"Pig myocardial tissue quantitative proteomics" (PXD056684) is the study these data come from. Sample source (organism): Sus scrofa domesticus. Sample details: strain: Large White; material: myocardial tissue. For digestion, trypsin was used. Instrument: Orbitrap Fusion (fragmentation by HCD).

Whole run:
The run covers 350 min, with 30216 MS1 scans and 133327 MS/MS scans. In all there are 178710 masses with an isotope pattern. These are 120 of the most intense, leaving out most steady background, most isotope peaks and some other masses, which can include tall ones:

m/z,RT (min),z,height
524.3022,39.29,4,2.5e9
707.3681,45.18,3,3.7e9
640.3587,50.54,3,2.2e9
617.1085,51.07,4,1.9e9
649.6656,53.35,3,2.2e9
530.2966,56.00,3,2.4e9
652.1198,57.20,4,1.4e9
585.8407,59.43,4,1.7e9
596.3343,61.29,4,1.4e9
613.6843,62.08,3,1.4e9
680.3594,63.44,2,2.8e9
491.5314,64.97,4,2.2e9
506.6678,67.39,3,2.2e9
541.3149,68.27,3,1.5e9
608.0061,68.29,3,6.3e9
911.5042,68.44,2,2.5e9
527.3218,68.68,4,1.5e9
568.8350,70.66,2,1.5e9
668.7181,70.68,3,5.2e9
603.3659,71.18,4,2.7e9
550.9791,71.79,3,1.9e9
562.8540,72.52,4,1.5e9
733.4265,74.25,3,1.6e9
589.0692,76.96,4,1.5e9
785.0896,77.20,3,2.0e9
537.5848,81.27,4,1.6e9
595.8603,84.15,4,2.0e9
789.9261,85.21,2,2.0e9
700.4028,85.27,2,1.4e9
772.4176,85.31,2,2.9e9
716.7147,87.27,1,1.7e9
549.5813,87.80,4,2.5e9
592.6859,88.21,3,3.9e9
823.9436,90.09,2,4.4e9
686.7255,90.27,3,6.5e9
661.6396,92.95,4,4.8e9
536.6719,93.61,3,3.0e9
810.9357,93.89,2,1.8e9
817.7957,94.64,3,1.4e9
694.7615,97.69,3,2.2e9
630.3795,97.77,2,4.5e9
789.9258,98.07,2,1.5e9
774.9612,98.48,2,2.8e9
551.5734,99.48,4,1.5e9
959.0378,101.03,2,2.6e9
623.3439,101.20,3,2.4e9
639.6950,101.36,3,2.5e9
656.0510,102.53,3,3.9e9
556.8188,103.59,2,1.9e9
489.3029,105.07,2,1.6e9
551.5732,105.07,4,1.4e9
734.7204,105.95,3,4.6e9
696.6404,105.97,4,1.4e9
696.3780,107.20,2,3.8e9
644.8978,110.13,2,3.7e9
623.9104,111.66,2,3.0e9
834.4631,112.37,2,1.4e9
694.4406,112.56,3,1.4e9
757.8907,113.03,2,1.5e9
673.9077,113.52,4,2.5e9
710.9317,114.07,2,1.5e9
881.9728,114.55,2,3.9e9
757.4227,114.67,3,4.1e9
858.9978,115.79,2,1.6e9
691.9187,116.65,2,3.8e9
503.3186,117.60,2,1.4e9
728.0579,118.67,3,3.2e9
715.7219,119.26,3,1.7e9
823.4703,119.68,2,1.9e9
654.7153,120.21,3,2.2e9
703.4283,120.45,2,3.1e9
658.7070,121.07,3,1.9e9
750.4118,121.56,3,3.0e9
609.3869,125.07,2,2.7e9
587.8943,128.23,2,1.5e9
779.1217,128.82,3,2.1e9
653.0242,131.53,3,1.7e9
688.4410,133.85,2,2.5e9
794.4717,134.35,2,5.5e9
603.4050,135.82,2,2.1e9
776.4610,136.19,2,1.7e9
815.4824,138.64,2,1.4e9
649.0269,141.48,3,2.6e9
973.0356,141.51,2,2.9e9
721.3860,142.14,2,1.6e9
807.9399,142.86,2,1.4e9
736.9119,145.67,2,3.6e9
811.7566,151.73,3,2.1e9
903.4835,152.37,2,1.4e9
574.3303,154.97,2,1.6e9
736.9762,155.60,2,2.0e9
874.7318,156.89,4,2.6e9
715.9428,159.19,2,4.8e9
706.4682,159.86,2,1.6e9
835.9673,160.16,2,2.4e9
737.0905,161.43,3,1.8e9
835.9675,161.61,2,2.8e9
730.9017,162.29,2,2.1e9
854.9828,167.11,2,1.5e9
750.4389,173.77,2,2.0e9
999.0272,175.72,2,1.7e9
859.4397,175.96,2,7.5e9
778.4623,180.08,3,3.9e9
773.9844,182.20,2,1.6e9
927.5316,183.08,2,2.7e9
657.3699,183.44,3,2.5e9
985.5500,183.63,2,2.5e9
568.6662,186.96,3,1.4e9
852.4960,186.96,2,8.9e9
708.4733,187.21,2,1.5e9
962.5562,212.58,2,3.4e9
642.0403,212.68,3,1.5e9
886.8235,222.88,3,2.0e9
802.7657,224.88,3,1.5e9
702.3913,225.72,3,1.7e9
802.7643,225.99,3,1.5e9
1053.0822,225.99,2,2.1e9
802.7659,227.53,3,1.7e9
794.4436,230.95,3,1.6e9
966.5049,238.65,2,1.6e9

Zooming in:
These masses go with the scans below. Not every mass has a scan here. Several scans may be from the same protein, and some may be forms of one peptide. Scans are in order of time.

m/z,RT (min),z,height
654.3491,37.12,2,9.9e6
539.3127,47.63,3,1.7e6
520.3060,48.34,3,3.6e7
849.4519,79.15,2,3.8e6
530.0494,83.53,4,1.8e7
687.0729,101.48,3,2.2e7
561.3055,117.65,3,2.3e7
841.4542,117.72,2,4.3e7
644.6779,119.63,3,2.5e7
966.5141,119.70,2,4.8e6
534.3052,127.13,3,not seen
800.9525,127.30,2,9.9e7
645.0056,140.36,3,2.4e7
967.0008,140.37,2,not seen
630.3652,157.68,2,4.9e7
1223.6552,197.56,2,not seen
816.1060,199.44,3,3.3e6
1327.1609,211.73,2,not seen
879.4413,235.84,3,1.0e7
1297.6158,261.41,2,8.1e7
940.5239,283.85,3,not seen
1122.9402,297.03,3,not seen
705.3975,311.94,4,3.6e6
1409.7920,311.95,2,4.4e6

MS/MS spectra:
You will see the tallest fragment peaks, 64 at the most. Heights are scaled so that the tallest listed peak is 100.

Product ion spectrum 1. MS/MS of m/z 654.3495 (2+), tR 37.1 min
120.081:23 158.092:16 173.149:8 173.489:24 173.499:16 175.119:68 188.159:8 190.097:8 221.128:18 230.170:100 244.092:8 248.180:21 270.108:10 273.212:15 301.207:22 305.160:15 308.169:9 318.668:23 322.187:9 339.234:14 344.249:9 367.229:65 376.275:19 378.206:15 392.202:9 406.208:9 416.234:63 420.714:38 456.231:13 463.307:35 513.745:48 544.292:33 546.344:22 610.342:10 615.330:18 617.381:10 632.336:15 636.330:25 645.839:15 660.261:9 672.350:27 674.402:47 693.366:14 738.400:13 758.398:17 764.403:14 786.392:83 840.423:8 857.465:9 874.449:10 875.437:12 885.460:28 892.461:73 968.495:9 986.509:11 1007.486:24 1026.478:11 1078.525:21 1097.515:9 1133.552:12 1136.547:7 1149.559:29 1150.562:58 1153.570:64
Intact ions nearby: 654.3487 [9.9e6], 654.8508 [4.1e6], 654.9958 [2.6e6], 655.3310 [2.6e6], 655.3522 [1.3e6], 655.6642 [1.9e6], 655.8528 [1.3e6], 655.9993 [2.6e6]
Assigned peaks: Imm-F (120.081) | y1-17 (158.092) | y1 (175.119) | tag ion (230.170) | internal-DQ (244.092) | a1 (273.212) | b1 (301.207) | y2-17 (305.160) | y2 (322.187) | y3-17 (406.208) | b2 (416.234) | b3 (544.292) | b4 (615.330) | parent-17^2+ (645.839) | b5 (672.350) | y6 (693.366) | a6 (758.398) | y7 (764.403) | b6 (786.392) | a7 (857.465) | y8-18 (874.449) | y8-17 (875.437) | b7 (885.460) | y8 (892.461) | b8-18 (968.495) | b8 (986.509) | y9 (1007.486)
Ranked matches:
1) (tmt)-ADQAGNVTFR, 99%
Source protein: Succinyl-CoA:3-ketoacid coenzyme A transferase 1, mitochondrial (OXCT1, Q29551)
Probable second peptide in the scan: (tmt)-HPGDFGADAQGAM(ox)SK(tmt), charge 3, m/z 655.00; its peaks: y1 (376.275) | y2 (463.307) | y3 (610.342) | b4 (636.330) | y5 (738.400) | b6 (840.423) | b8 (1026.478) | b9 (1097.515)

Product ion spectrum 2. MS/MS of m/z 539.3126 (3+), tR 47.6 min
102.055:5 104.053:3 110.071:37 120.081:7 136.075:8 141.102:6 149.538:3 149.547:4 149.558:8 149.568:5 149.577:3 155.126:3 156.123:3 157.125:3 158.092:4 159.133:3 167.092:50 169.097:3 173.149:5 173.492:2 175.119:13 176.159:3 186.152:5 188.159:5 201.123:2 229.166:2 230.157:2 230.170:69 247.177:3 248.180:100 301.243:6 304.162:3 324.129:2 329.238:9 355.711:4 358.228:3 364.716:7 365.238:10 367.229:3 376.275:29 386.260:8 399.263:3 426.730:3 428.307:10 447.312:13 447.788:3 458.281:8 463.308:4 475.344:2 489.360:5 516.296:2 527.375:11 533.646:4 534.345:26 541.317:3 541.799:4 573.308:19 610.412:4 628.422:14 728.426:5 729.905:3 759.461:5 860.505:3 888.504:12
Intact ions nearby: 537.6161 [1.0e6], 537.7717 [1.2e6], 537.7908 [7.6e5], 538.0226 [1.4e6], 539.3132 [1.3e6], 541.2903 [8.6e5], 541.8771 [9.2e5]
Assigned peaks: Imm-E (102.055) | Imm-M (104.053) | Imm-H (110.071) | tag ion (230.170) | a1 (301.243) | b1 (329.238) | y4-18^2+ (355.711) | y4^2+ (364.716) | y1 (376.275) | b2 (428.307) | y2 (447.312) | b3 (527.375) | y3 (534.345) | b7^2+ (541.799) | b4-18 (610.412) | b4 (628.422) | y4 (728.426) | b5 (759.461) | a6 (860.505) | b6 (888.504)
Ranked matches:
1) (tmt)-VVVTMEH(cam)SAK(tmt), 90%
Source protein: Succinyl-CoA:3-ketoacid coenzyme A transferase 1, mitochondrial (OXCT1, Q29551)

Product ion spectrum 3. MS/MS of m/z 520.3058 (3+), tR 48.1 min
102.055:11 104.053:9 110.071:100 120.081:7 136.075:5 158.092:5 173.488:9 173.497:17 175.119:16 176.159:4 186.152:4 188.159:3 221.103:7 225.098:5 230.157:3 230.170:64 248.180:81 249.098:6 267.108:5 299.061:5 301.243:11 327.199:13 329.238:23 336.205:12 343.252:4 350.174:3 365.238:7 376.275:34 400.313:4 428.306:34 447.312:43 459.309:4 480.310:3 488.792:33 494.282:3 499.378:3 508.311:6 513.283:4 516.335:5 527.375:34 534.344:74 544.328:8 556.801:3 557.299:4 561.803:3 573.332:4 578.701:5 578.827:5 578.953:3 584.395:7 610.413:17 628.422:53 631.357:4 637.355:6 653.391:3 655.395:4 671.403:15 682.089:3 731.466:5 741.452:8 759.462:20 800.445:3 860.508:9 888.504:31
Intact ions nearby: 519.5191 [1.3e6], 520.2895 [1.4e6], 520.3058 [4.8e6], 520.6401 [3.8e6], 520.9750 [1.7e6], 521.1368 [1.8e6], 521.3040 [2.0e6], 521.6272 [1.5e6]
Relative to scan 2, this peptide measures about 57.02 Da lighter. Recurring here: that scan's b2, b3, b4, b5, b6, y1, y2 and y3. Shifted by that mass, divided by the ion's charge: that scan's b7^2+ to 513.283, y4 to 671.403, y4^2+ to 336.205.
Assigned peaks: Imm-E (102.055) | Imm-M (104.053) | Imm-H (110.071) | internal-HS (225.098) | tag ion (230.170) | internal-EH-18 (249.098) | internal-EH (267.108) | a1 (301.243) | y4-18^2+ (327.199) | b1 (329.238) | y4^2+ (336.205) | y1 (376.275) | a2 (400.313) | b2 (428.306) | y2 (447.312) | a3 (499.378) | b7^2+ (513.283) | y3-18 (516.335) | b3 (527.375) | y3 (534.344) | b8^2+ (556.801) | y8-18^2+ (557.299) | b4-18 (610.413) | b4 (628.422) | y4-18 (653.391) | y4 (671.403) | a5 (731.466) | b5-18 (741.452) | b5 (759.462) | y5 (800.445) | a6 (860.508) | b6 (888.504)
Ranked matches:
1) (tmt)-VVVTMEHSAK(tmt), 99%
Source protein: Succinyl-CoA:3-ketoacid coenzyme A transferase 1, mitochondrial (OXCT1, Q29551)

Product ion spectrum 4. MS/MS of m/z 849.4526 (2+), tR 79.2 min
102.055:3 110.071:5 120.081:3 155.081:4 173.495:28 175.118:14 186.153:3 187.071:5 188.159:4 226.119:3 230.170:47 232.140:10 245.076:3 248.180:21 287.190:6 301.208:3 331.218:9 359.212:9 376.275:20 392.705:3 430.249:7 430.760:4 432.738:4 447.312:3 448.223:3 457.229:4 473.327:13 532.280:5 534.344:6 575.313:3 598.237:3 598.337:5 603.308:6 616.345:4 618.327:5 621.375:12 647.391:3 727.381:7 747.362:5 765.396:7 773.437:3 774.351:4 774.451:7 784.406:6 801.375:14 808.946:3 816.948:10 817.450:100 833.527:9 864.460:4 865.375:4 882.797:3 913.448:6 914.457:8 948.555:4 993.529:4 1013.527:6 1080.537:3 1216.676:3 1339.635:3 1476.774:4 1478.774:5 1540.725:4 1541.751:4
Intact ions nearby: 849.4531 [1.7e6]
Assigned peaks: tag ion (230.170) | b1 (287.190) | y1 (376.275) | y2 (447.312) | b4 (532.280) | y3 (534.344) | a5 (575.313) | b5 (603.308) | y4 (621.375) | b7-64 (801.375) | parent-64^2+ (817.450) | y6 (833.527) | b7 (865.375) | b8-64 (914.457) | y7 (948.555) | b9-64 (1013.527) | y11-64 (1216.676)
Ranked matches:
1) (tmt)-GMGGAM(ox)DLVSSAK(tmt), 90%
Source protein: Succinyl-CoA:3-ketoacid coenzyme A transferase 1, mitochondrial (OXCT1, Q29551)

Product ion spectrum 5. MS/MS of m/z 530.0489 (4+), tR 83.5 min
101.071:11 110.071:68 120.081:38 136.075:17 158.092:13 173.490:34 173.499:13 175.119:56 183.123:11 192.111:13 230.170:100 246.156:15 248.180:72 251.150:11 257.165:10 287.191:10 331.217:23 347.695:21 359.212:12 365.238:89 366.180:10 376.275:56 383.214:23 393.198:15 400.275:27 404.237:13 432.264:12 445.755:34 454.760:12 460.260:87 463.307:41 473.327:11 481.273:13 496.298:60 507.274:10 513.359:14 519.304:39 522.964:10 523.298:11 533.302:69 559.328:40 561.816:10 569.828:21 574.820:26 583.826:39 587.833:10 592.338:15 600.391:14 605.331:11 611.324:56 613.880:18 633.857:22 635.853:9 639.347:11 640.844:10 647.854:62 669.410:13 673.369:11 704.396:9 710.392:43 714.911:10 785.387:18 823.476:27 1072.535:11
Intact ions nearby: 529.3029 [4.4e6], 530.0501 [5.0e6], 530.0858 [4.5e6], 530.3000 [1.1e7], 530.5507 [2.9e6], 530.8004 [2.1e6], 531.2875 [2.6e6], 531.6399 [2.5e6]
Assigned peaks: Imm-Q (101.071) | Imm-H (110.071) | tag ion (230.170) | b1 (287.191) | b5^2+ (347.695) | y1 (376.275) | b6^2+ (404.237) | b7-18^2+ (445.755) | b7^2+ (454.760) | y2 (463.307) | b3 (481.273) | y8-17^2+ (523.298) | y9^2+ (605.331)
Ranked matches:
1) (tmt)-GGHVNLTM(ox)LGAMQVSK(tmt), 65%
2) (tmt)-GGHVNLTMLGAM(ox)QVSK(tmt), 25%
The peaks do not settle the modification site.
Source protein: Succinyl-CoA:3-ketoacid coenzyme A transferase 1, mitochondrial (OXCT1, Q29551)

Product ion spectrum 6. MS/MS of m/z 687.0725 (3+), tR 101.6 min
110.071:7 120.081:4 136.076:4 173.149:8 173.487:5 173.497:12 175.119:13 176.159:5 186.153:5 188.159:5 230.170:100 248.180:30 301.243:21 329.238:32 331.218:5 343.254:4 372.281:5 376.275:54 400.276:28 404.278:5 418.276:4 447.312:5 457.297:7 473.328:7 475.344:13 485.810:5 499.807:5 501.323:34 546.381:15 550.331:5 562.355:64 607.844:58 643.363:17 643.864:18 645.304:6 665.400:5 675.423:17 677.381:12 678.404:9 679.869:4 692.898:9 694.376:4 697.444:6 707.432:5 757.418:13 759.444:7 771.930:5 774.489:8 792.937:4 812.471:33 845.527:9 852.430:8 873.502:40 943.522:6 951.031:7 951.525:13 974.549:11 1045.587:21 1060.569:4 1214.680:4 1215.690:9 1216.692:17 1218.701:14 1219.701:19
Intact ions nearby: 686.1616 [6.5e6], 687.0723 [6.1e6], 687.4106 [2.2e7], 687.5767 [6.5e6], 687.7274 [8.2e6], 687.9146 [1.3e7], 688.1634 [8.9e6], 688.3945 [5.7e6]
Assigned peaks: Imm-F (120.081) | Imm-Y (136.076) | tag ion (230.170) | b1 (331.218) | y1 (376.275) | b3^2+ (418.276) | y2 (475.344) | b4^2+ (499.807) | y3 (546.381) | b5^2+ (550.331) | b6^2+ (607.844) | b7^2+ (643.363) | b7^2+ iso1 (643.864) | y4 (675.423) | b8^2+ (692.898) | b9^2+ (757.418) | y5 (774.489) | b10^2+ (792.937) | y6 (845.527) | y7-17 (943.522) | b6 (1214.680)
Ranked matches:
1) (tmt)-TK(tmt)FYTDAVEAVK(tmt), 99%
Source protein: Succinyl-CoA:3-ketoacid coenzyme A transferase 1, mitochondrial (OXCT1, Q29551)

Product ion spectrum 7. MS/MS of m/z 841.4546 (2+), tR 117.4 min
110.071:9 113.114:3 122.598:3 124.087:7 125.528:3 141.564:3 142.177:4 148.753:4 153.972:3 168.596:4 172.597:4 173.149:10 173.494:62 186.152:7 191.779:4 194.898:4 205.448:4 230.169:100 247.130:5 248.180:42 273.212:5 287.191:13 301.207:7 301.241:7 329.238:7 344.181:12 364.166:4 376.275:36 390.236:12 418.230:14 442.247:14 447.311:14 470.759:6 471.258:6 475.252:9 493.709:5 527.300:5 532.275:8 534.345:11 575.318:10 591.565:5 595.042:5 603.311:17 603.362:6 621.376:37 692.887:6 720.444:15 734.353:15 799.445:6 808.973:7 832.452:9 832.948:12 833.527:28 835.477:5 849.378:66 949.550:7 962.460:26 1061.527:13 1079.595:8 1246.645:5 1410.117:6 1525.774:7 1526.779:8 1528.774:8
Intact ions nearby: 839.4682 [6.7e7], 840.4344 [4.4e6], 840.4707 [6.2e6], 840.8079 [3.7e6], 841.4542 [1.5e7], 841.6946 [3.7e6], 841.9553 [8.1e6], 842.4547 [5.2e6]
Against scan 4, this peptide measures about 16.00 Da lighter. Recurring here: that scan's b1, b4, b5, y1, y2, y3, y4 and y6. Moved by the same mass: that scan's b7 to 849.378.
Assigned peaks: tag ion (230.169) | b1 (287.191) | y1 (376.275) | a2 (390.236) | b2 (418.230) | y2 (447.311) | b3 (475.252) | b4 (532.275) | y3 (534.345) | a5 (575.318) | b5 (603.311) | y4-18 (603.362) | y4 (621.376) | y5 (720.444) | b6 (734.353) | parent-18^2+ (832.452) | parent-18^2+ iso1 (832.948) | y6 (833.527) | b7 (849.378) | b8 (962.460) | b9 (1061.527) | y8 (1079.595)
Ranked matches:
1) (tmt)-GMGGAMDLVSSAK(tmt), 99%
Source protein: Succinyl-CoA:3-ketoacid coenzyme A transferase 1, mitochondrial (OXCT1, Q29551)

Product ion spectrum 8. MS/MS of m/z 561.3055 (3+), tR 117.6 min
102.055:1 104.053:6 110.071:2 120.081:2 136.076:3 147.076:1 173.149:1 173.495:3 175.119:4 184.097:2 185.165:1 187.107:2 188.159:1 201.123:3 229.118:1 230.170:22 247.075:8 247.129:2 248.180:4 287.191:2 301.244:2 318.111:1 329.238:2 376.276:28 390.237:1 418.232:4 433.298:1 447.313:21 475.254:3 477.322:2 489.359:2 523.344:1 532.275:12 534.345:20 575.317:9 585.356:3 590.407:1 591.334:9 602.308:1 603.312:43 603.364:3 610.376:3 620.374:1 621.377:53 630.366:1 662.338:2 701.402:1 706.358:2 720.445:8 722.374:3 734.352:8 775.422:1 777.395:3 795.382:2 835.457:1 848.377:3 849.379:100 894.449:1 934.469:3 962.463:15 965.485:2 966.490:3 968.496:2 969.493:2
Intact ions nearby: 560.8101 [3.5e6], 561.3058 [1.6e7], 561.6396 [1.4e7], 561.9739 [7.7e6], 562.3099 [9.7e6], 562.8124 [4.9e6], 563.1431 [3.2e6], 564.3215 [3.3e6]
Same neutral mass as scan 7, in a different charge state and at about the same time. Shared peaks include scan 7's b6, b7, b8, y1, y2, y3, y4 and y5.
Assigned peaks: Imm-M (104.053) | internal-VS (187.107) | internal-DL-28 (201.123) | internal-DL (229.118) | tag ion (230.170) | internal-MD (247.075) | b1 (287.191) | internal-AMD (318.111) | y1 (376.276) | a2 (390.237) | b2 (418.232) | y2 (447.313) | b3 (475.254) | b4 (532.275) | y3 (534.345) | a5 (575.317) | b5 (603.312) | y4-18 (603.364) | y4 (621.377) | a6 (706.358) | y5 (720.445) | b6 (734.352) | b7 (849.379) | a8 (934.469) | b8 (962.463)
Ranked matches:
1) (tmt)-GMGGAMDLVSSAK(tmt), 99%
Source protein: Succinyl-CoA:3-ketoacid coenzyme A transferase 1, mitochondrial (OXCT1, Q29551)

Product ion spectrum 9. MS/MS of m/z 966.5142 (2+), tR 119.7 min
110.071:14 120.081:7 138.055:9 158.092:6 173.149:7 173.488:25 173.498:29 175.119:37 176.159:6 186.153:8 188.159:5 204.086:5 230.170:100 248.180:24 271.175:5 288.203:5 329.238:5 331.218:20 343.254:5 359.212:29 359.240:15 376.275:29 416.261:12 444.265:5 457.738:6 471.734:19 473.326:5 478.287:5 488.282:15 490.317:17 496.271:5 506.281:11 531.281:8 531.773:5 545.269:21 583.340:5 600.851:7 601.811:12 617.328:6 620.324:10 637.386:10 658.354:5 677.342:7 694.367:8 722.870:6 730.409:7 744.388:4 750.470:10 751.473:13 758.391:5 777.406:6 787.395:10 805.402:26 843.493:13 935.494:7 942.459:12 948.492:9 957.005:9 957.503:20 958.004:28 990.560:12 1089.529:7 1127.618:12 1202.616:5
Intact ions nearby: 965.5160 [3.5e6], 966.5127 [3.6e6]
Assigned peaks: Imm-H (110.071) | Imm-F (120.081) | y1-17 (158.092) | y1 (175.119) | tag ion (230.170) | y2-17 (271.175) | y2 (288.203) | a1 (331.218) | b1 (359.212) | y3 (359.240) | a2 (478.287) | y4 (488.282) | b2 (506.281) | b7^2+ (545.269) | b8^2+ (601.811) | y5 (617.328) | b3 (620.324) | b9^2+ (658.354) | b4 (677.342) | b10^2+ (722.870) | y6 (730.409) | a5 (777.406) | b11^2+ (787.395) | b5 (805.402) | y7 (843.493) | b6 (942.459) | parent-18^2+ (957.503) | parent-17^2+ (958.004) | y8 (990.560) | b7 (1089.529) | y9 (1127.618) | b8 (1202.616)
Ranked matches:
1) (tmt)-EFNGQHFILEEAIR, 99%
Source protein: Succinyl-CoA:3-ketoacid coenzyme A transferase 1, mitochondrial (OXCT1, Q29551)

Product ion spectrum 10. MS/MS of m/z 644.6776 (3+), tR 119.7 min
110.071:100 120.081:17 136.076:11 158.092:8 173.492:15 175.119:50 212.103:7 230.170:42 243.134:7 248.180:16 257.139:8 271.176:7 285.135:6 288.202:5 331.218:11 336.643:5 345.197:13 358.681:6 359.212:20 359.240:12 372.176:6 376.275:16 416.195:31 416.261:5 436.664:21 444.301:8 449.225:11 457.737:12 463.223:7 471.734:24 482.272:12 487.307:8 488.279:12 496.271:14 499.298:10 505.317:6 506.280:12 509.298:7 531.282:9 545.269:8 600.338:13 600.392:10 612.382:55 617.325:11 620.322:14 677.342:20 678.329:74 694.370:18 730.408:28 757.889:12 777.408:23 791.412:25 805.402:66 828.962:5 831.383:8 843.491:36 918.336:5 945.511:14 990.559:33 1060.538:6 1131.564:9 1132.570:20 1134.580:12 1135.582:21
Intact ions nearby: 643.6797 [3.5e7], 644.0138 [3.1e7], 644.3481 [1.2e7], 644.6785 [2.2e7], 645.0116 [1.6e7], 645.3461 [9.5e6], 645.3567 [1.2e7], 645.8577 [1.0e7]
The same neutral mass as scan 9, at another charge and at about the same time. Shared peaks include scan 9's y1, y2, y3, y4, y5, y6, y7 and y8.
Assigned peaks: Imm-H (110.071) | Imm-F (120.081) | y1-17 (158.092) | y1 (175.119) | tag ion (230.170) | internal-LE (243.134) | internal-HF-28 (257.139) | y2-17 (271.176) | internal-HF (285.135) | y2 (288.202) | a1 (331.218) | b1 (359.212) | y3 (359.240) | internal-LEE (372.176) | b6-17^2+ (463.223) | b6^2+ (471.734) | y4 (488.279) | b2 (506.280) | b7^2+ (545.269) | y5 (617.325) | b3 (620.322) | b4 (677.342) | y6 (730.408) | a5 (777.408) | b5 (805.402) | y7 (843.491) | y8 (990.559)
Ranked matches:
1) (tmt)-EFNGQHFILEEAIR, 99%
Source protein: Succinyl-CoA:3-ketoacid coenzyme A transferase 1, mitochondrial (OXCT1, Q29551)
Probable second peptide in the scan: (tmt)-DFADIPNLR, charge 2, m/z 645.36; its peaks: y4 (499.298) | y5 (612.382) | b4 (678.329) | b5 (791.412) | y8 (945.511)

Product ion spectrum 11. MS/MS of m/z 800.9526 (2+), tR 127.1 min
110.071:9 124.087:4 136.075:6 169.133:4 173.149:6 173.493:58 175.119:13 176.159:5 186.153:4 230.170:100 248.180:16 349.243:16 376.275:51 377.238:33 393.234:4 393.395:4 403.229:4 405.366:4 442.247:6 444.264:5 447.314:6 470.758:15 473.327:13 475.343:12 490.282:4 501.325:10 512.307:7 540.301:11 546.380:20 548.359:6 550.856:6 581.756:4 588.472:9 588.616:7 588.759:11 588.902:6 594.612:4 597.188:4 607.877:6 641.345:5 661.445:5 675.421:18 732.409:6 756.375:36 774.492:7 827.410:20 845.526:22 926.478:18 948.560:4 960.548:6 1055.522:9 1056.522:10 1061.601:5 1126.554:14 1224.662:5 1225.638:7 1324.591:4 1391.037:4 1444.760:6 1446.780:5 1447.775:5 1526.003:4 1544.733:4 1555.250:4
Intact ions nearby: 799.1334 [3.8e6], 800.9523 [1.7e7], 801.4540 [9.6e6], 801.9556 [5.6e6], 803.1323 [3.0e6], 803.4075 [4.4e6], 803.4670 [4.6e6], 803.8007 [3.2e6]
Against scan 6, the neutral mass is about 458.31 Da lighter. Shared peaks include scan 6's y1, y2, y3, y4, y5 and y6. Shifted by that mass: scan 6's b6 to 756.375 (b4 here).
Assigned peaks: Imm-Y (136.075) | tag ion (230.170) | a1 (349.243) | y1 (376.275) | b1 (377.238) | y2 (475.343) | a2 (512.307) | b2 (540.301) | y3 (546.380) | b3 (641.345) | y4 (675.421) | b4 (756.375) | y5 (774.492) | b5 (827.410) | y6 (845.526) | b6 (926.478) | y7 (960.548) | b7 (1055.522) | b7 iso1 (1056.522) | y8 (1061.601) | b8 (1126.554) | y9 (1224.662)
Ranked matches:
1) (tmt)-FYTDAVEAVK(tmt), 99%
Source protein: Succinyl-CoA:3-ketoacid coenzyme A transferase 1, mitochondrial (OXCT1, Q29551)

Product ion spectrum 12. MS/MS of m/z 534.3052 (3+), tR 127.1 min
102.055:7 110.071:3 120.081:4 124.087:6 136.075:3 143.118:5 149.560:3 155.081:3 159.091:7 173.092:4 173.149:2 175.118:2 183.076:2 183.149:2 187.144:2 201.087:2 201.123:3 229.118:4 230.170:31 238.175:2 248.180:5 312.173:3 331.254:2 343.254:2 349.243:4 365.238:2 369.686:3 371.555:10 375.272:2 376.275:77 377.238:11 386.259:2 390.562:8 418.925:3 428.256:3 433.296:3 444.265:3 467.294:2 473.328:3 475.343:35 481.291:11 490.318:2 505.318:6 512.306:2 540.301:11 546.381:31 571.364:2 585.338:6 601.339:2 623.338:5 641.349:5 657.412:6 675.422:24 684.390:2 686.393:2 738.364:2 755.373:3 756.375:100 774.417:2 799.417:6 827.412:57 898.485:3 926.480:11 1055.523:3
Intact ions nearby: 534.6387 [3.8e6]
The same neutral mass as scan 11, at another charge and at about the same time. Shared peaks include that scan's b4, b5, b6, b7, y1, y2, y3 and y4.
Assigned peaks: Imm-E (102.055) | Imm-F (120.081) | Imm-Y (136.075) | internal-EA-28 (173.092) | internal-EA-18 (183.076) | internal-EA (201.087) | internal-VE-28 (201.123) | internal-VE (229.118) | tag ion (230.170) | y2^2+ (238.175) | a1 (349.243) | y1 (376.275) | b1 (377.238) | y2 (475.343) | a2 (512.306) | b2 (540.301) | y3 (546.381) | b3-18 (623.338) | b3 (641.349) | y4-18 (657.412) | y4 (675.422) | b4-18 (738.364) | b4 (756.375) | a5 (799.417) | b5 (827.412) | a6 (898.485) | b6 (926.480) | b7 (1055.523)
Ranked matches:
1) (tmt)-FYTDAVEAVK(tmt), 99%
Source protein: Succinyl-CoA:3-ketoacid coenzyme A transferase 1, mitochondrial (OXCT1, Q29551)

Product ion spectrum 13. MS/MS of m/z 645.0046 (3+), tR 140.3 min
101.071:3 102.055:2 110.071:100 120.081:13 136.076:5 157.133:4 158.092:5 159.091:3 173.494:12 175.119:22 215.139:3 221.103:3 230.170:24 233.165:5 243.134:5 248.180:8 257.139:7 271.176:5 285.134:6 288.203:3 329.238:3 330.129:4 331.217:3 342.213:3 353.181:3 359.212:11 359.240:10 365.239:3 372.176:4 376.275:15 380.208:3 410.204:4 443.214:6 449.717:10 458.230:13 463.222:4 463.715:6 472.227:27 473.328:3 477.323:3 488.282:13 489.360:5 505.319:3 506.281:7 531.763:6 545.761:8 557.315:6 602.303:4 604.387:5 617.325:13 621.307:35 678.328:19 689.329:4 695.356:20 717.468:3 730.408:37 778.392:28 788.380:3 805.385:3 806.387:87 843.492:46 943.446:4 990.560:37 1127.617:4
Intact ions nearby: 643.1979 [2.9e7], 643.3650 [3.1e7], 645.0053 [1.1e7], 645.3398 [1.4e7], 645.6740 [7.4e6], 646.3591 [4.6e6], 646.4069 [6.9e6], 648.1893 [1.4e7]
Compared with scan 9, this peptide measures about 0.98 Da heavier. Recurring here: that scan's y2, y3, y4, y5, y6, y7, y8 and y9. Moved by the same mass, divided by the ion's charge: scan 9's b3 to 621.307, b4 to 678.328, b5 to 806.387, b6 to 943.446, b7^2+ to 545.761.
Assigned peaks: Imm-Q (101.071) | Imm-E (102.055) | Imm-H (110.071) | Imm-F (120.081) | y1-17 (158.092) | y1 (175.119) | internal-LE-28 (215.139) | tag ion (230.170) | internal-LE (243.134) | internal-HF-28 (257.139) | y2-17 (271.176) | internal-HF (285.134) | y2 (288.203) | internal-EEA (330.129) | a1 (331.217) | y3-17 (342.213) | b1 (359.212) | y3 (359.240) | internal-LEE (372.176) | internal-LEEA (443.214) | b6-18^2+ (463.222) | b6-17^2+ (463.715) | b6^2+ (472.227) | y4 (488.282) | b2 (506.281) | b7^2+ (545.761) | b8^2+ (602.303) | y5 (617.325) | b3 (621.307) | b4 (678.328) | y6 (730.408) | a5 (778.392) | b5-18 (788.380) | b5 (806.387) | y7 (843.492) | b6 (943.446) | y8 (990.560) | y9 (1127.617)
Ranked matches:
1) (tmt)-EFN(deam)GQHFILEEAIR, 99%
Source protein: Succinyl-CoA:3-ketoacid coenzyme A transferase 1, mitochondrial (OXCT1, Q29551)

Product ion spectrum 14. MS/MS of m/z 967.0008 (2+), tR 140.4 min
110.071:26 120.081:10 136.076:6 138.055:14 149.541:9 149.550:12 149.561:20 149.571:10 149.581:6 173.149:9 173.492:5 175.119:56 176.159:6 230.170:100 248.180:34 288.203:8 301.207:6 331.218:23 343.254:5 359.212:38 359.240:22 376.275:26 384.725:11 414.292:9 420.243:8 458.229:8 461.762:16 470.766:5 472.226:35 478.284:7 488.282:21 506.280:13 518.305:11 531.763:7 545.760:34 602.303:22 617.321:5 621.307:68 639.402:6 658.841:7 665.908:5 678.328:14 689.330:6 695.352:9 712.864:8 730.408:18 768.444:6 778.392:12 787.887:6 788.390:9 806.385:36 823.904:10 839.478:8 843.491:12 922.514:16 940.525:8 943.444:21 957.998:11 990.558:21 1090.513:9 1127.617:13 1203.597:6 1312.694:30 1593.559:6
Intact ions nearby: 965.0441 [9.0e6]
Same neutral mass as scan 13, at another charge and at about the same time. The peaks in common include that scan's y2, y3, y4, y5, y6, y7, y8 and y9.
Assigned peaks: Imm-H (110.071) | Imm-F (120.081) | y1 (175.119) | tag ion (230.170) | y2 (288.203) | a1 (331.218) | b1 (359.212) | y3 (359.240) | a2 (478.284) | y4 (488.282) | b2 (506.280) | b7^2+ (545.760) | b8^2+ (602.303) | y5 (617.321) | b3 (621.307) | b9^2+ (658.841) | b4 (678.328) | y6 (730.408) | a5 (778.392) | b11^2+ (787.887) | b11^2+ iso1 (788.390) | b5 (806.385) | y7 (843.491) | b6 (943.444) | parent-18^2+ (957.998) | y8 (990.558) | b7 (1090.513) | y9 (1127.617) | b8 (1203.597) | y11 (1312.694)
Ranked matches:
1) (tmt)-EFN(deam)GQHFILEEAIR, 99%
Source protein: Succinyl-CoA:3-ketoacid coenzyme A transferase 1, mitochondrial (OXCT1, Q29551)

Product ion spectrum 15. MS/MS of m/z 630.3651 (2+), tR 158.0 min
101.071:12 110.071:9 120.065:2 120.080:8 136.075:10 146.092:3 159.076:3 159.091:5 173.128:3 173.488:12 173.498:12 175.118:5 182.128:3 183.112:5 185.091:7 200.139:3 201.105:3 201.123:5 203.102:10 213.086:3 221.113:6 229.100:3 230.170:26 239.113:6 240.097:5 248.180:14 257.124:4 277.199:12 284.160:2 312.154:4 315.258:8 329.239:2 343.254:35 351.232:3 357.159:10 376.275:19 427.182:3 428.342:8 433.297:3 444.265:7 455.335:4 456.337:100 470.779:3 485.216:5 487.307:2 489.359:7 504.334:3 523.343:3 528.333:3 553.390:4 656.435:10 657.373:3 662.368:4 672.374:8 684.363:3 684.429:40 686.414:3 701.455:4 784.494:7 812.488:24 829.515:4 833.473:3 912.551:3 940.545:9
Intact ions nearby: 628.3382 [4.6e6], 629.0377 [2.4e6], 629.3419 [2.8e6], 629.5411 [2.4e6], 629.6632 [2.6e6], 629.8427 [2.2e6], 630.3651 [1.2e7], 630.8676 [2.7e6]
Assigned peaks: Imm-Q (101.071) | y1 (120.065) | internal-VT-28 (173.128) | internal-VT-18 (183.112) | internal-PM-28 (201.105) | internal-VT (201.123) | y2-18 (203.102) | y2 (221.113) | internal-PM (229.100) | tag ion (230.170) | internal-QQ (257.124) | a1 (315.258) | b1 (343.254) | internal-PMQ (357.159) | a2 (428.342) | b2 (456.337) | internal-PMQQ (485.216) | b3 (553.390) | a4 (656.435) | b4 (684.429) | a5 (784.494) | b5 (812.488) | a6 (912.551) | b6 (940.545)
Ranked matches:
1) (tmt)-LIPMQQVTT, 99%
Source protein: Succinyl-CoA:3-ketoacid coenzyme A transferase 1, mitochondrial (OXCT1, Q29551)

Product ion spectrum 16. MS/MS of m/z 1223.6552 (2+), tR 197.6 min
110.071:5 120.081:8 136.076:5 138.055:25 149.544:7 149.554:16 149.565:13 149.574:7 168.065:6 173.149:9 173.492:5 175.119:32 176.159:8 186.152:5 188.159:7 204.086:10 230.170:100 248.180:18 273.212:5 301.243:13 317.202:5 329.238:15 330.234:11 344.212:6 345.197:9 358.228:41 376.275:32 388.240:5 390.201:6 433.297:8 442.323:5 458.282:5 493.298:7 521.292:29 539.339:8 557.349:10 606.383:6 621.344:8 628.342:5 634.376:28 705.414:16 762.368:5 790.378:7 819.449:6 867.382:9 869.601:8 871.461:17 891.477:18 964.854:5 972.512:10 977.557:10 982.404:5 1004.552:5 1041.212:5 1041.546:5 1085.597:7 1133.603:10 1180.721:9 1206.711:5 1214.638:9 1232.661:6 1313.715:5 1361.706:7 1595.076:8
Assigned peaks: Imm-Y (136.076) | y1 (175.119) | tag ion (230.170) | a1 (330.234) | b1 (358.228) | a2 (493.298) | b2 (521.292) | a3 (606.383) | y6-18 (628.342) | b3 (634.376) | b4 (705.414) | y8 (871.461) | b6 (891.477) | y9 (972.512) | b7 (1004.552) | y10 (1085.597) | b8 (1133.603) | y11 (1214.638) | b9 (1232.661) | y12 (1313.715) | b10 (1361.706)
Ranked matches:
1) (tmt)-QYLAGELEVELTPQGTLAER, 99%
Source protein: Succinyl-CoA:3-ketoacid coenzyme A transferase 1, mitochondrial (OXCT1, Q29551)

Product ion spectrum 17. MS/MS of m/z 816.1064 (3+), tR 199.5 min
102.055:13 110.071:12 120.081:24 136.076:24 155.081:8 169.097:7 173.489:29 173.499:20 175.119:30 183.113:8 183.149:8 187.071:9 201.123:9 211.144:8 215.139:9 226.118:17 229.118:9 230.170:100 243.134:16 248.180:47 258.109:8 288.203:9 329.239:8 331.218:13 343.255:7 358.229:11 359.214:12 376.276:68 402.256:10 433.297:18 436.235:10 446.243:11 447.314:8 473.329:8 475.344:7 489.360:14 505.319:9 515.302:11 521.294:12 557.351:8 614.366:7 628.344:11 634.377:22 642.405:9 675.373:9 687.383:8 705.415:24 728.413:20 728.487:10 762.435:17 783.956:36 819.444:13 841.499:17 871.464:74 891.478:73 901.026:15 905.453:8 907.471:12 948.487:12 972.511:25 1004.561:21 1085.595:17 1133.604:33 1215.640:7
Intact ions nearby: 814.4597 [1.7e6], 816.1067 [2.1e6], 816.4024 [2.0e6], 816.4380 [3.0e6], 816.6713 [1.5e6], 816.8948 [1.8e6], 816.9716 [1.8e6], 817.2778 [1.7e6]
The same neutral mass as scan 16, at another charge, but 2 min later. The peaks in common include that scan's b4, b6, b7, b8, y1, y8, y9 and y10.
Assigned peaks: Imm-E (102.055) | Imm-Y (136.076) | y1 (175.119) | tag ion (230.170) | internal-AGE (258.109) | b1 (358.229) | y8^2+ (436.235) | b2 (521.294) | y6-18 (628.344) | b3 (634.377) | b4 (705.415) | b5 (762.435) | y8 (871.464) | b6 (891.478) | y9 (972.511) | b7 (1004.561) | y10 (1085.595) | b8 (1133.604) | b9-17 (1215.640)
Ranked matches:
1) (tmt)-QYLAGELEVELTPQGTLAER, 99%
Source protein: Succinyl-CoA:3-ketoacid coenzyme A transferase 1, mitochondrial (OXCT1, Q29551)

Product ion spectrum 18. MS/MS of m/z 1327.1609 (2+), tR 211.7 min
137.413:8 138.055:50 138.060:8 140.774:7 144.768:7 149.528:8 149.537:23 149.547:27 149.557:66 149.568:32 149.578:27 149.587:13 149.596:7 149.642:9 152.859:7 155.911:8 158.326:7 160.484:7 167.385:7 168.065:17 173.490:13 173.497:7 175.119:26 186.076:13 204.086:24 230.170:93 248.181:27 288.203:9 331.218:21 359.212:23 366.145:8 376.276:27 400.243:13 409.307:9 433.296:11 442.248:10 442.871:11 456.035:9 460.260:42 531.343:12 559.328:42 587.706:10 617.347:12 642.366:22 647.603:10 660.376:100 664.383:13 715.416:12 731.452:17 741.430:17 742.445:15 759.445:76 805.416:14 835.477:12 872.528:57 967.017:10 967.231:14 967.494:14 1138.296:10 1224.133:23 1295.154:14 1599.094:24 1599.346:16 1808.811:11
Assigned peaks: y1 (175.119) | tag ion (230.170) | y2 (288.203) | a1 (331.218) | b1 (359.212) | b2-18 (442.248) | b2 (460.260) | b3 (559.328) | b4-18 (642.366) | b4 (660.376) | a5 (731.452) | b5-18 (741.430) | b5 (759.445) | b6 (872.528)
Ranked matches:
1) (tmt)-ETVTVLP(ox)GASYFSSDESFAMIR picked at isotope +1, 65%
2) (tmt)-ETVTVLPGASYFSSDESFAM(ox)IR picked at isotope +1, 25%
The peaks do not settle the modification site.
Source protein: Succinyl-CoA:3-ketoacid coenzyme A transferase 1, mitochondrial (OXCT1, Q29551)

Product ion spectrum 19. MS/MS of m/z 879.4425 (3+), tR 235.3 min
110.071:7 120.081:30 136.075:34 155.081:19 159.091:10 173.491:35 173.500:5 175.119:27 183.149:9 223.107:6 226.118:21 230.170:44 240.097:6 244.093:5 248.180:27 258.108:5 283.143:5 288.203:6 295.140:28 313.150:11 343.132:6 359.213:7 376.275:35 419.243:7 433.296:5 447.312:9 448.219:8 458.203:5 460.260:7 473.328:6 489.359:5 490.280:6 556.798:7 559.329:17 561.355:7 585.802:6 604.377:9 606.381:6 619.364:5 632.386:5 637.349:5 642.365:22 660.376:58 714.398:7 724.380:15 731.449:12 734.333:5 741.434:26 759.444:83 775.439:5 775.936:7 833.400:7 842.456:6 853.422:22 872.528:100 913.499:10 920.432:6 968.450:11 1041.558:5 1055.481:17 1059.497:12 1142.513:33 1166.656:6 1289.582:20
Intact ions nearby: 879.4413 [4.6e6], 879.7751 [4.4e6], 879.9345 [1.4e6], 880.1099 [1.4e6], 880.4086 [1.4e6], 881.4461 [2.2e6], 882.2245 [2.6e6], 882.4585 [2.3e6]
Assigned peaks: Imm-F (120.081) | Imm-Y (136.075) | internal-PG (155.081) | y1 (175.119) | internal-PGA (226.118) | tag ion (230.170) | y2 (288.203) | internal-PGAS (313.150) | b1 (359.213) | y3 (419.243) | b2 (460.260) | y4 (490.280) | b3 (559.329) | a4 (632.386) | y5 (637.349) | b4-18 (642.365) | b4 (660.376) | y6 (724.380) | a5 (731.449) | b5-18 (741.434) | b5 (759.444) | y7 (853.422) | b6 (872.528) | y8 (968.450) | y9 (1055.481) | y10 (1142.513) | b10-18 (1166.656) | y11 (1289.582)
Ranked matches:
1) (tmt)-ETVTVLPGASYFSSDESFAMIR, 99%
Source protein: Succinyl-CoA:3-ketoacid coenzyme A transferase 1, mitochondrial (OXCT1, Q29551)

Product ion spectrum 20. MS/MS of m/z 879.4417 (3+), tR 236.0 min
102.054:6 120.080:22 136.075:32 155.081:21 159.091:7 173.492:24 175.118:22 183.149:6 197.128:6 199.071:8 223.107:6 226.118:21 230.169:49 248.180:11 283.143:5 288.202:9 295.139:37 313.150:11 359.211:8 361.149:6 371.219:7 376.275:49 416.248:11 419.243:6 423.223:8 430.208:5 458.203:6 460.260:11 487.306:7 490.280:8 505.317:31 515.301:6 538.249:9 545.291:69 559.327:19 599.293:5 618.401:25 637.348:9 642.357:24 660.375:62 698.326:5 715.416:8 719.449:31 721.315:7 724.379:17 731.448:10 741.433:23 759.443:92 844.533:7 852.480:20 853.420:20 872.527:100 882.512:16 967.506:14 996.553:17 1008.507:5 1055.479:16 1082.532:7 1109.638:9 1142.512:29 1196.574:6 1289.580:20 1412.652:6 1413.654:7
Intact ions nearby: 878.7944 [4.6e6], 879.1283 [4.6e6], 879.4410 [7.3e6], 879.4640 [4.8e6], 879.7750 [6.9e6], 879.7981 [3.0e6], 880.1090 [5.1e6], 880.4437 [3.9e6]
Same precursor as scan 19. Recurring here: scan 19's y3, y4, y5, y6, y7, y9, y10 and y11.
Assigned peaks: Imm-E (102.054) | Imm-F (120.080) | Imm-Y (136.075) | internal-PG (155.081) | y1 (175.118) | internal-PGA (226.118) | tag ion (230.169) | y2 (288.202) | internal-PGAS (313.150) | b1 (359.211) | y3 (419.243) | b2 (460.260) | y4 (490.280) | b3 (559.327) | y5 (637.348) | b4 (660.375) | y6 (724.379) | a5 (731.448) | b5-18 (741.433) | b5 (759.443) | a6 (844.533) | y7 (853.420) | b6 (872.527) | y9 (1055.479) | y10 (1142.512) | y11 (1289.580)
Ranked matches:
1) (tmt)-ETVTVLPGASYFSSDESFAMIR, 99%
Source protein: Succinyl-CoA:3-ketoacid coenzyme A transferase 1, mitochondrial (OXCT1, Q29551)
Probable second peptide in the scan: (tmt)-WEPPLDDGGSEIINYTLEK(tmt), charge 3, m/z 878.79; its peaks: y1 (376.275) | y2 (505.317) | b2 (545.291) | y3 (618.401) | y4 (719.449) | b5 (852.480) | y5 (882.512) | b6 (967.506) | y6 (996.553) | b7 (1082.532) | y7 (1109.638) | b9 (1196.574) | b11 (1412.652)

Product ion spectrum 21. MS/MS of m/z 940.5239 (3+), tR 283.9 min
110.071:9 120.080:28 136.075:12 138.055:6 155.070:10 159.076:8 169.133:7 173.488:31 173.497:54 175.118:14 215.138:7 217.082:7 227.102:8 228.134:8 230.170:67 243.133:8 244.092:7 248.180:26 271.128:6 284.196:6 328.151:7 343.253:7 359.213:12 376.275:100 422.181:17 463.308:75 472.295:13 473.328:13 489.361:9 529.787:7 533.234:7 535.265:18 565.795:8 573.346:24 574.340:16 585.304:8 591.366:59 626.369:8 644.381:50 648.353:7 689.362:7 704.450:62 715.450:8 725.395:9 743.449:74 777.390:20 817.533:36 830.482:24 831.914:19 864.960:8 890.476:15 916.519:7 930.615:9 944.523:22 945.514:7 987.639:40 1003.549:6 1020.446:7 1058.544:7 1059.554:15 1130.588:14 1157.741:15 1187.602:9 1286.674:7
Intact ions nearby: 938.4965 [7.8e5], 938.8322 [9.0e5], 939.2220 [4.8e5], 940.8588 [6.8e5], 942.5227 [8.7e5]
Assigned peaks: Imm-F (120.080) | internal-LT (215.138) | internal-AGV (228.134) | tag ion (230.170) | internal-N(deam)AG (244.092) | internal-LGL (284.196) | b1 (359.213) | y1 (376.275) | y2 (463.308) | b2 (472.295) | b3 (573.346) | y3-17 (574.340) | y3 (591.366) | b4-18 (626.369) | b4 (644.381) | y4 (704.450) | a5 (715.450) | b5 (743.449) | y5 (817.533) | b6 (830.482) | y6 (930.615) | b7 (944.523) | y7 (987.639) | b8 (1059.554) | b9 (1130.588) | y9 (1157.741) | b10 (1187.602) | b11 (1286.674)
Ranked matches:
1) (tmt)-ELTAVSNN(deam)AGVDNFGLGLLLQSK(tmt), 80%
2) (tmt)-ELTAVSN(deam)NAGVDNFGLGLLLQSK(tmt), 15%
The peaks do not settle the modification site.
Source protein: Succinyl-CoA:3-ketoacid coenzyme A transferase 1, mitochondrial (OXCT1, Q29551)

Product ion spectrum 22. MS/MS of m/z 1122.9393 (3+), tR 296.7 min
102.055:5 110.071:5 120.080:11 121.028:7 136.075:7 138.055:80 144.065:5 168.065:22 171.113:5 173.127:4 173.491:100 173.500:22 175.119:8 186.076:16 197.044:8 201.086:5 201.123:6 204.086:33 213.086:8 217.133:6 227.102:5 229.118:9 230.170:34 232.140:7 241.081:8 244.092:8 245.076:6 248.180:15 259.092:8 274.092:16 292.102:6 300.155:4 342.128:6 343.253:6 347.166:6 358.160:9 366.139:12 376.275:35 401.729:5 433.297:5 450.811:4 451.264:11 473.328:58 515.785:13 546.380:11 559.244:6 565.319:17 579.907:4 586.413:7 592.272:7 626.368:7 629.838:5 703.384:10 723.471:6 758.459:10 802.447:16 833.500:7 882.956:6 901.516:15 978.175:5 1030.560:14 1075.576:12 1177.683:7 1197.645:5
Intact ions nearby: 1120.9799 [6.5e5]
Assigned peaks: Imm-E (102.055) | Imm-H (110.071) | Imm-F (120.080) | tag ion (230.170) | internal-PED (342.128) | internal-EVE (358.160) | y1 (376.275) | y2 (473.328) | y3 (586.413) | internal-PEDIH (592.272) | b5 (703.384) | y4 (723.471) | b6 (802.447) | b7 (901.516) | b8 (1030.560) | y8 (1177.683)
Ranked matches:
1) (tmt)-AAETTVVEVEEIVDIGSFAPEDIHIPK(tmt), 90%
Source protein: Succinyl-CoA:3-ketoacid coenzyme A transferase 1, mitochondrial (OXCT1, Q29551)

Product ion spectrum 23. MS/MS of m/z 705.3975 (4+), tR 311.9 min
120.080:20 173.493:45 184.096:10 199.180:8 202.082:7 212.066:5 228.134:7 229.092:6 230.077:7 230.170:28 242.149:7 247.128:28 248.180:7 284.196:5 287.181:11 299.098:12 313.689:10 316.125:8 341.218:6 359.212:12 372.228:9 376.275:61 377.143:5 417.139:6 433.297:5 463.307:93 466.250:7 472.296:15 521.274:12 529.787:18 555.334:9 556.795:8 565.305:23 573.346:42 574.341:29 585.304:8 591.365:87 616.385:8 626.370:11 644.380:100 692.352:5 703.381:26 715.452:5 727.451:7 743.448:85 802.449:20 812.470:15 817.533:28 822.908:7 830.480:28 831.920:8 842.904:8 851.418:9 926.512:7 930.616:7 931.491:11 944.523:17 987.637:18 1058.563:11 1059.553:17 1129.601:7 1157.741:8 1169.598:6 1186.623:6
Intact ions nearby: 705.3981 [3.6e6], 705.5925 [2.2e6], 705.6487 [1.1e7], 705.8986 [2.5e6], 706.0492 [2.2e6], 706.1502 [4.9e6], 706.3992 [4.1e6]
Assigned peaks: Imm-F (120.080) | internal-SN (202.082) | internal-AGV (228.134) | internal-NN (229.092) | internal-DN (230.077) | tag ion (230.170) | internal-LQ (242.149) | internal-LGL (284.196) | y3-18^2+ (287.181) | internal-SNN (316.125) | internal-GLGL (341.218) | b1 (359.212) | y1 (376.275) | internal-DNF (377.143) | y2 (463.307) | b2 (472.296) | b3-18 (555.334) | b3 (573.346) | y3-17 (574.341) | y3 (591.365) | a4 (616.385) | b4-18 (626.370) | b4 (644.380) | a5 (715.452) | b5 (743.448) | b6-18 (812.470) | y5 (817.533) | b6 (830.480) | b7-18 (926.512) | y6 (930.616) | b7 (944.523) | y7 (987.637) | b8 (1058.563) | b9 (1129.601) | y9 (1157.741) | b10-17 (1169.598) | b10 (1186.623)
Ranked matches:
1) (tmt)-ELTAVSNNAGVDNFGLGLLLQSK(tmt), 99%
Source protein: Succinyl-CoA:3-ketoacid coenzyme A transferase 1, mitochondrial (OXCT1, Q29551)

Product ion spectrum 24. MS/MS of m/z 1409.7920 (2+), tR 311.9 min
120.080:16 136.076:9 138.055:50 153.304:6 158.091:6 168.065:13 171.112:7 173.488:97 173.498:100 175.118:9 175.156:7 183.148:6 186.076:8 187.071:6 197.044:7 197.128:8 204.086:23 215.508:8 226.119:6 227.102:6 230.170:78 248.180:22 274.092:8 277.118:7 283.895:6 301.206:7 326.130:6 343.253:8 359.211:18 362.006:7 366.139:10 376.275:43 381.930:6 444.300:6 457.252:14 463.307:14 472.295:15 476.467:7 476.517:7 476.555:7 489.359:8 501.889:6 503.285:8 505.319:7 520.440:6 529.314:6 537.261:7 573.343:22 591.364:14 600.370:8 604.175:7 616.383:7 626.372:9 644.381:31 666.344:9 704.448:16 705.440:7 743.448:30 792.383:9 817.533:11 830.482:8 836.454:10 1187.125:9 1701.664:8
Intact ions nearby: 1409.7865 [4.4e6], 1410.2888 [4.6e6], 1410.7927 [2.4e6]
Same neutral mass as scan 23, in a different charge state and at about the same time. The peaks in common include scan 23's b3, b4, b5, b6, y1, y2, y3 and y5.
Assigned peaks: Imm-F (120.080) | tag ion (230.170) | b1 (359.211) | y1 (376.275) | a2 (444.300) | y2 (463.307) | b2 (472.295) | b3 (573.343) | y3 (591.364) | a4 (616.383) | b4-18 (626.372) | b4 (644.381) | y4 (704.448) | b5 (743.448) | y5 (817.533) | b6 (830.482)
Ranked matches:
1) (tmt)-ELTAVSNNAGVDNFGLGLLLQSK(tmt), 99%
Source protein: Succinyl-CoA:3-ketoacid coenzyme A transferase 1, mitochondrial (OXCT1, Q29551)

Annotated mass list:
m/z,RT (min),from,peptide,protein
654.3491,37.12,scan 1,(tmt)-ADQAGNVTFR,OXCT1
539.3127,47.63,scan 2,(tmt)-VVVTMEH(cam)SAK(tmt),OXCT1
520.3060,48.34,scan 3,(tmt)-VVVTMEHSAK(tmt),OXCT1
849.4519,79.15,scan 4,(tmt)-GMGGAM(ox)DLVSSAK(tmt),OXCT1
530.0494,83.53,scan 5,(tmt)-GGHVNLTM(ox)LGAMQVSK(tmt) (site uncertain),OXCT1
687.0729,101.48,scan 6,(tmt)-TK(tmt)FYTDAVEAVK(tmt),OXCT1
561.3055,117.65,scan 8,(tmt)-GMGGAMDLVSSAK(tmt),OXCT1
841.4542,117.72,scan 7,(tmt)-GMGGAMDLVSSAK(tmt),OXCT1
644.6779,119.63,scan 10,(tmt)-EFNGQHFILEEAIR,OXCT1
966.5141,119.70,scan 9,(tmt)-EFNGQHFILEEAIR,OXCT1
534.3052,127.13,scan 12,(tmt)-FYTDAVEAVK(tmt),OXCT1
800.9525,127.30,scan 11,(tmt)-FYTDAVEAVK(tmt),OXCT1
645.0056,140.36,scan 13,(tmt)-EFN(deam)GQHFILEEAIR,OXCT1
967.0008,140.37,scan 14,(tmt)-EFN(deam)GQHFILEEAIR,OXCT1
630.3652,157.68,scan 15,(tmt)-LIPMQQVTT,OXCT1
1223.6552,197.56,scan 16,(tmt)-QYLAGELEVELTPQGTLAER,OXCT1
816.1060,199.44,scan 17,(tmt)-QYLAGELEVELTPQGTLAER,OXCT1
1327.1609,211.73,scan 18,(tmt)-ETVTVLP(ox)GASYFSSDESFAMIR picked at isotope +1 (site uncertain),OXCT1
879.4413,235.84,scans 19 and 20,(tmt)-ETVTVLPGASYFSSDESFAMIR,OXCT1
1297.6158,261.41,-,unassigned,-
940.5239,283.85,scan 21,(tmt)-ELTAVSNN(deam)AGVDNFGLGLLLQSK(tmt) (site uncertain),OXCT1
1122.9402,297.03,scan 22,(tmt)-AAETTVVEVEEIVDIGSFAPEDIHIPK(tmt),OXCT1
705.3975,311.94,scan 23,(tmt)-ELTAVSNNAGVDNFGLGLLLQSK(tmt),OXCT1
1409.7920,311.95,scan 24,(tmt)-ELTAVSNNAGVDNFGLGLLLQSK(tmt),OXCT1

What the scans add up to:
- Scans 1, 2, 3, 4, 5, 6, 7, 8, 9, 10, 11, 12, 13, 14, 15, 16, 17, 18, 19, 20, 21, 22, 23 and 24: 12 peptides of Succinyl-CoA:3-ketoacid coenzyme A transferase 1, mitochondrial (OXCT1, Q29551). These scans cover residues 40-51, 84-106, 125-144, 191-204, 215-224, 237-263, 369-406, 422-434, 437-446 and 512-520 of its 520 residues.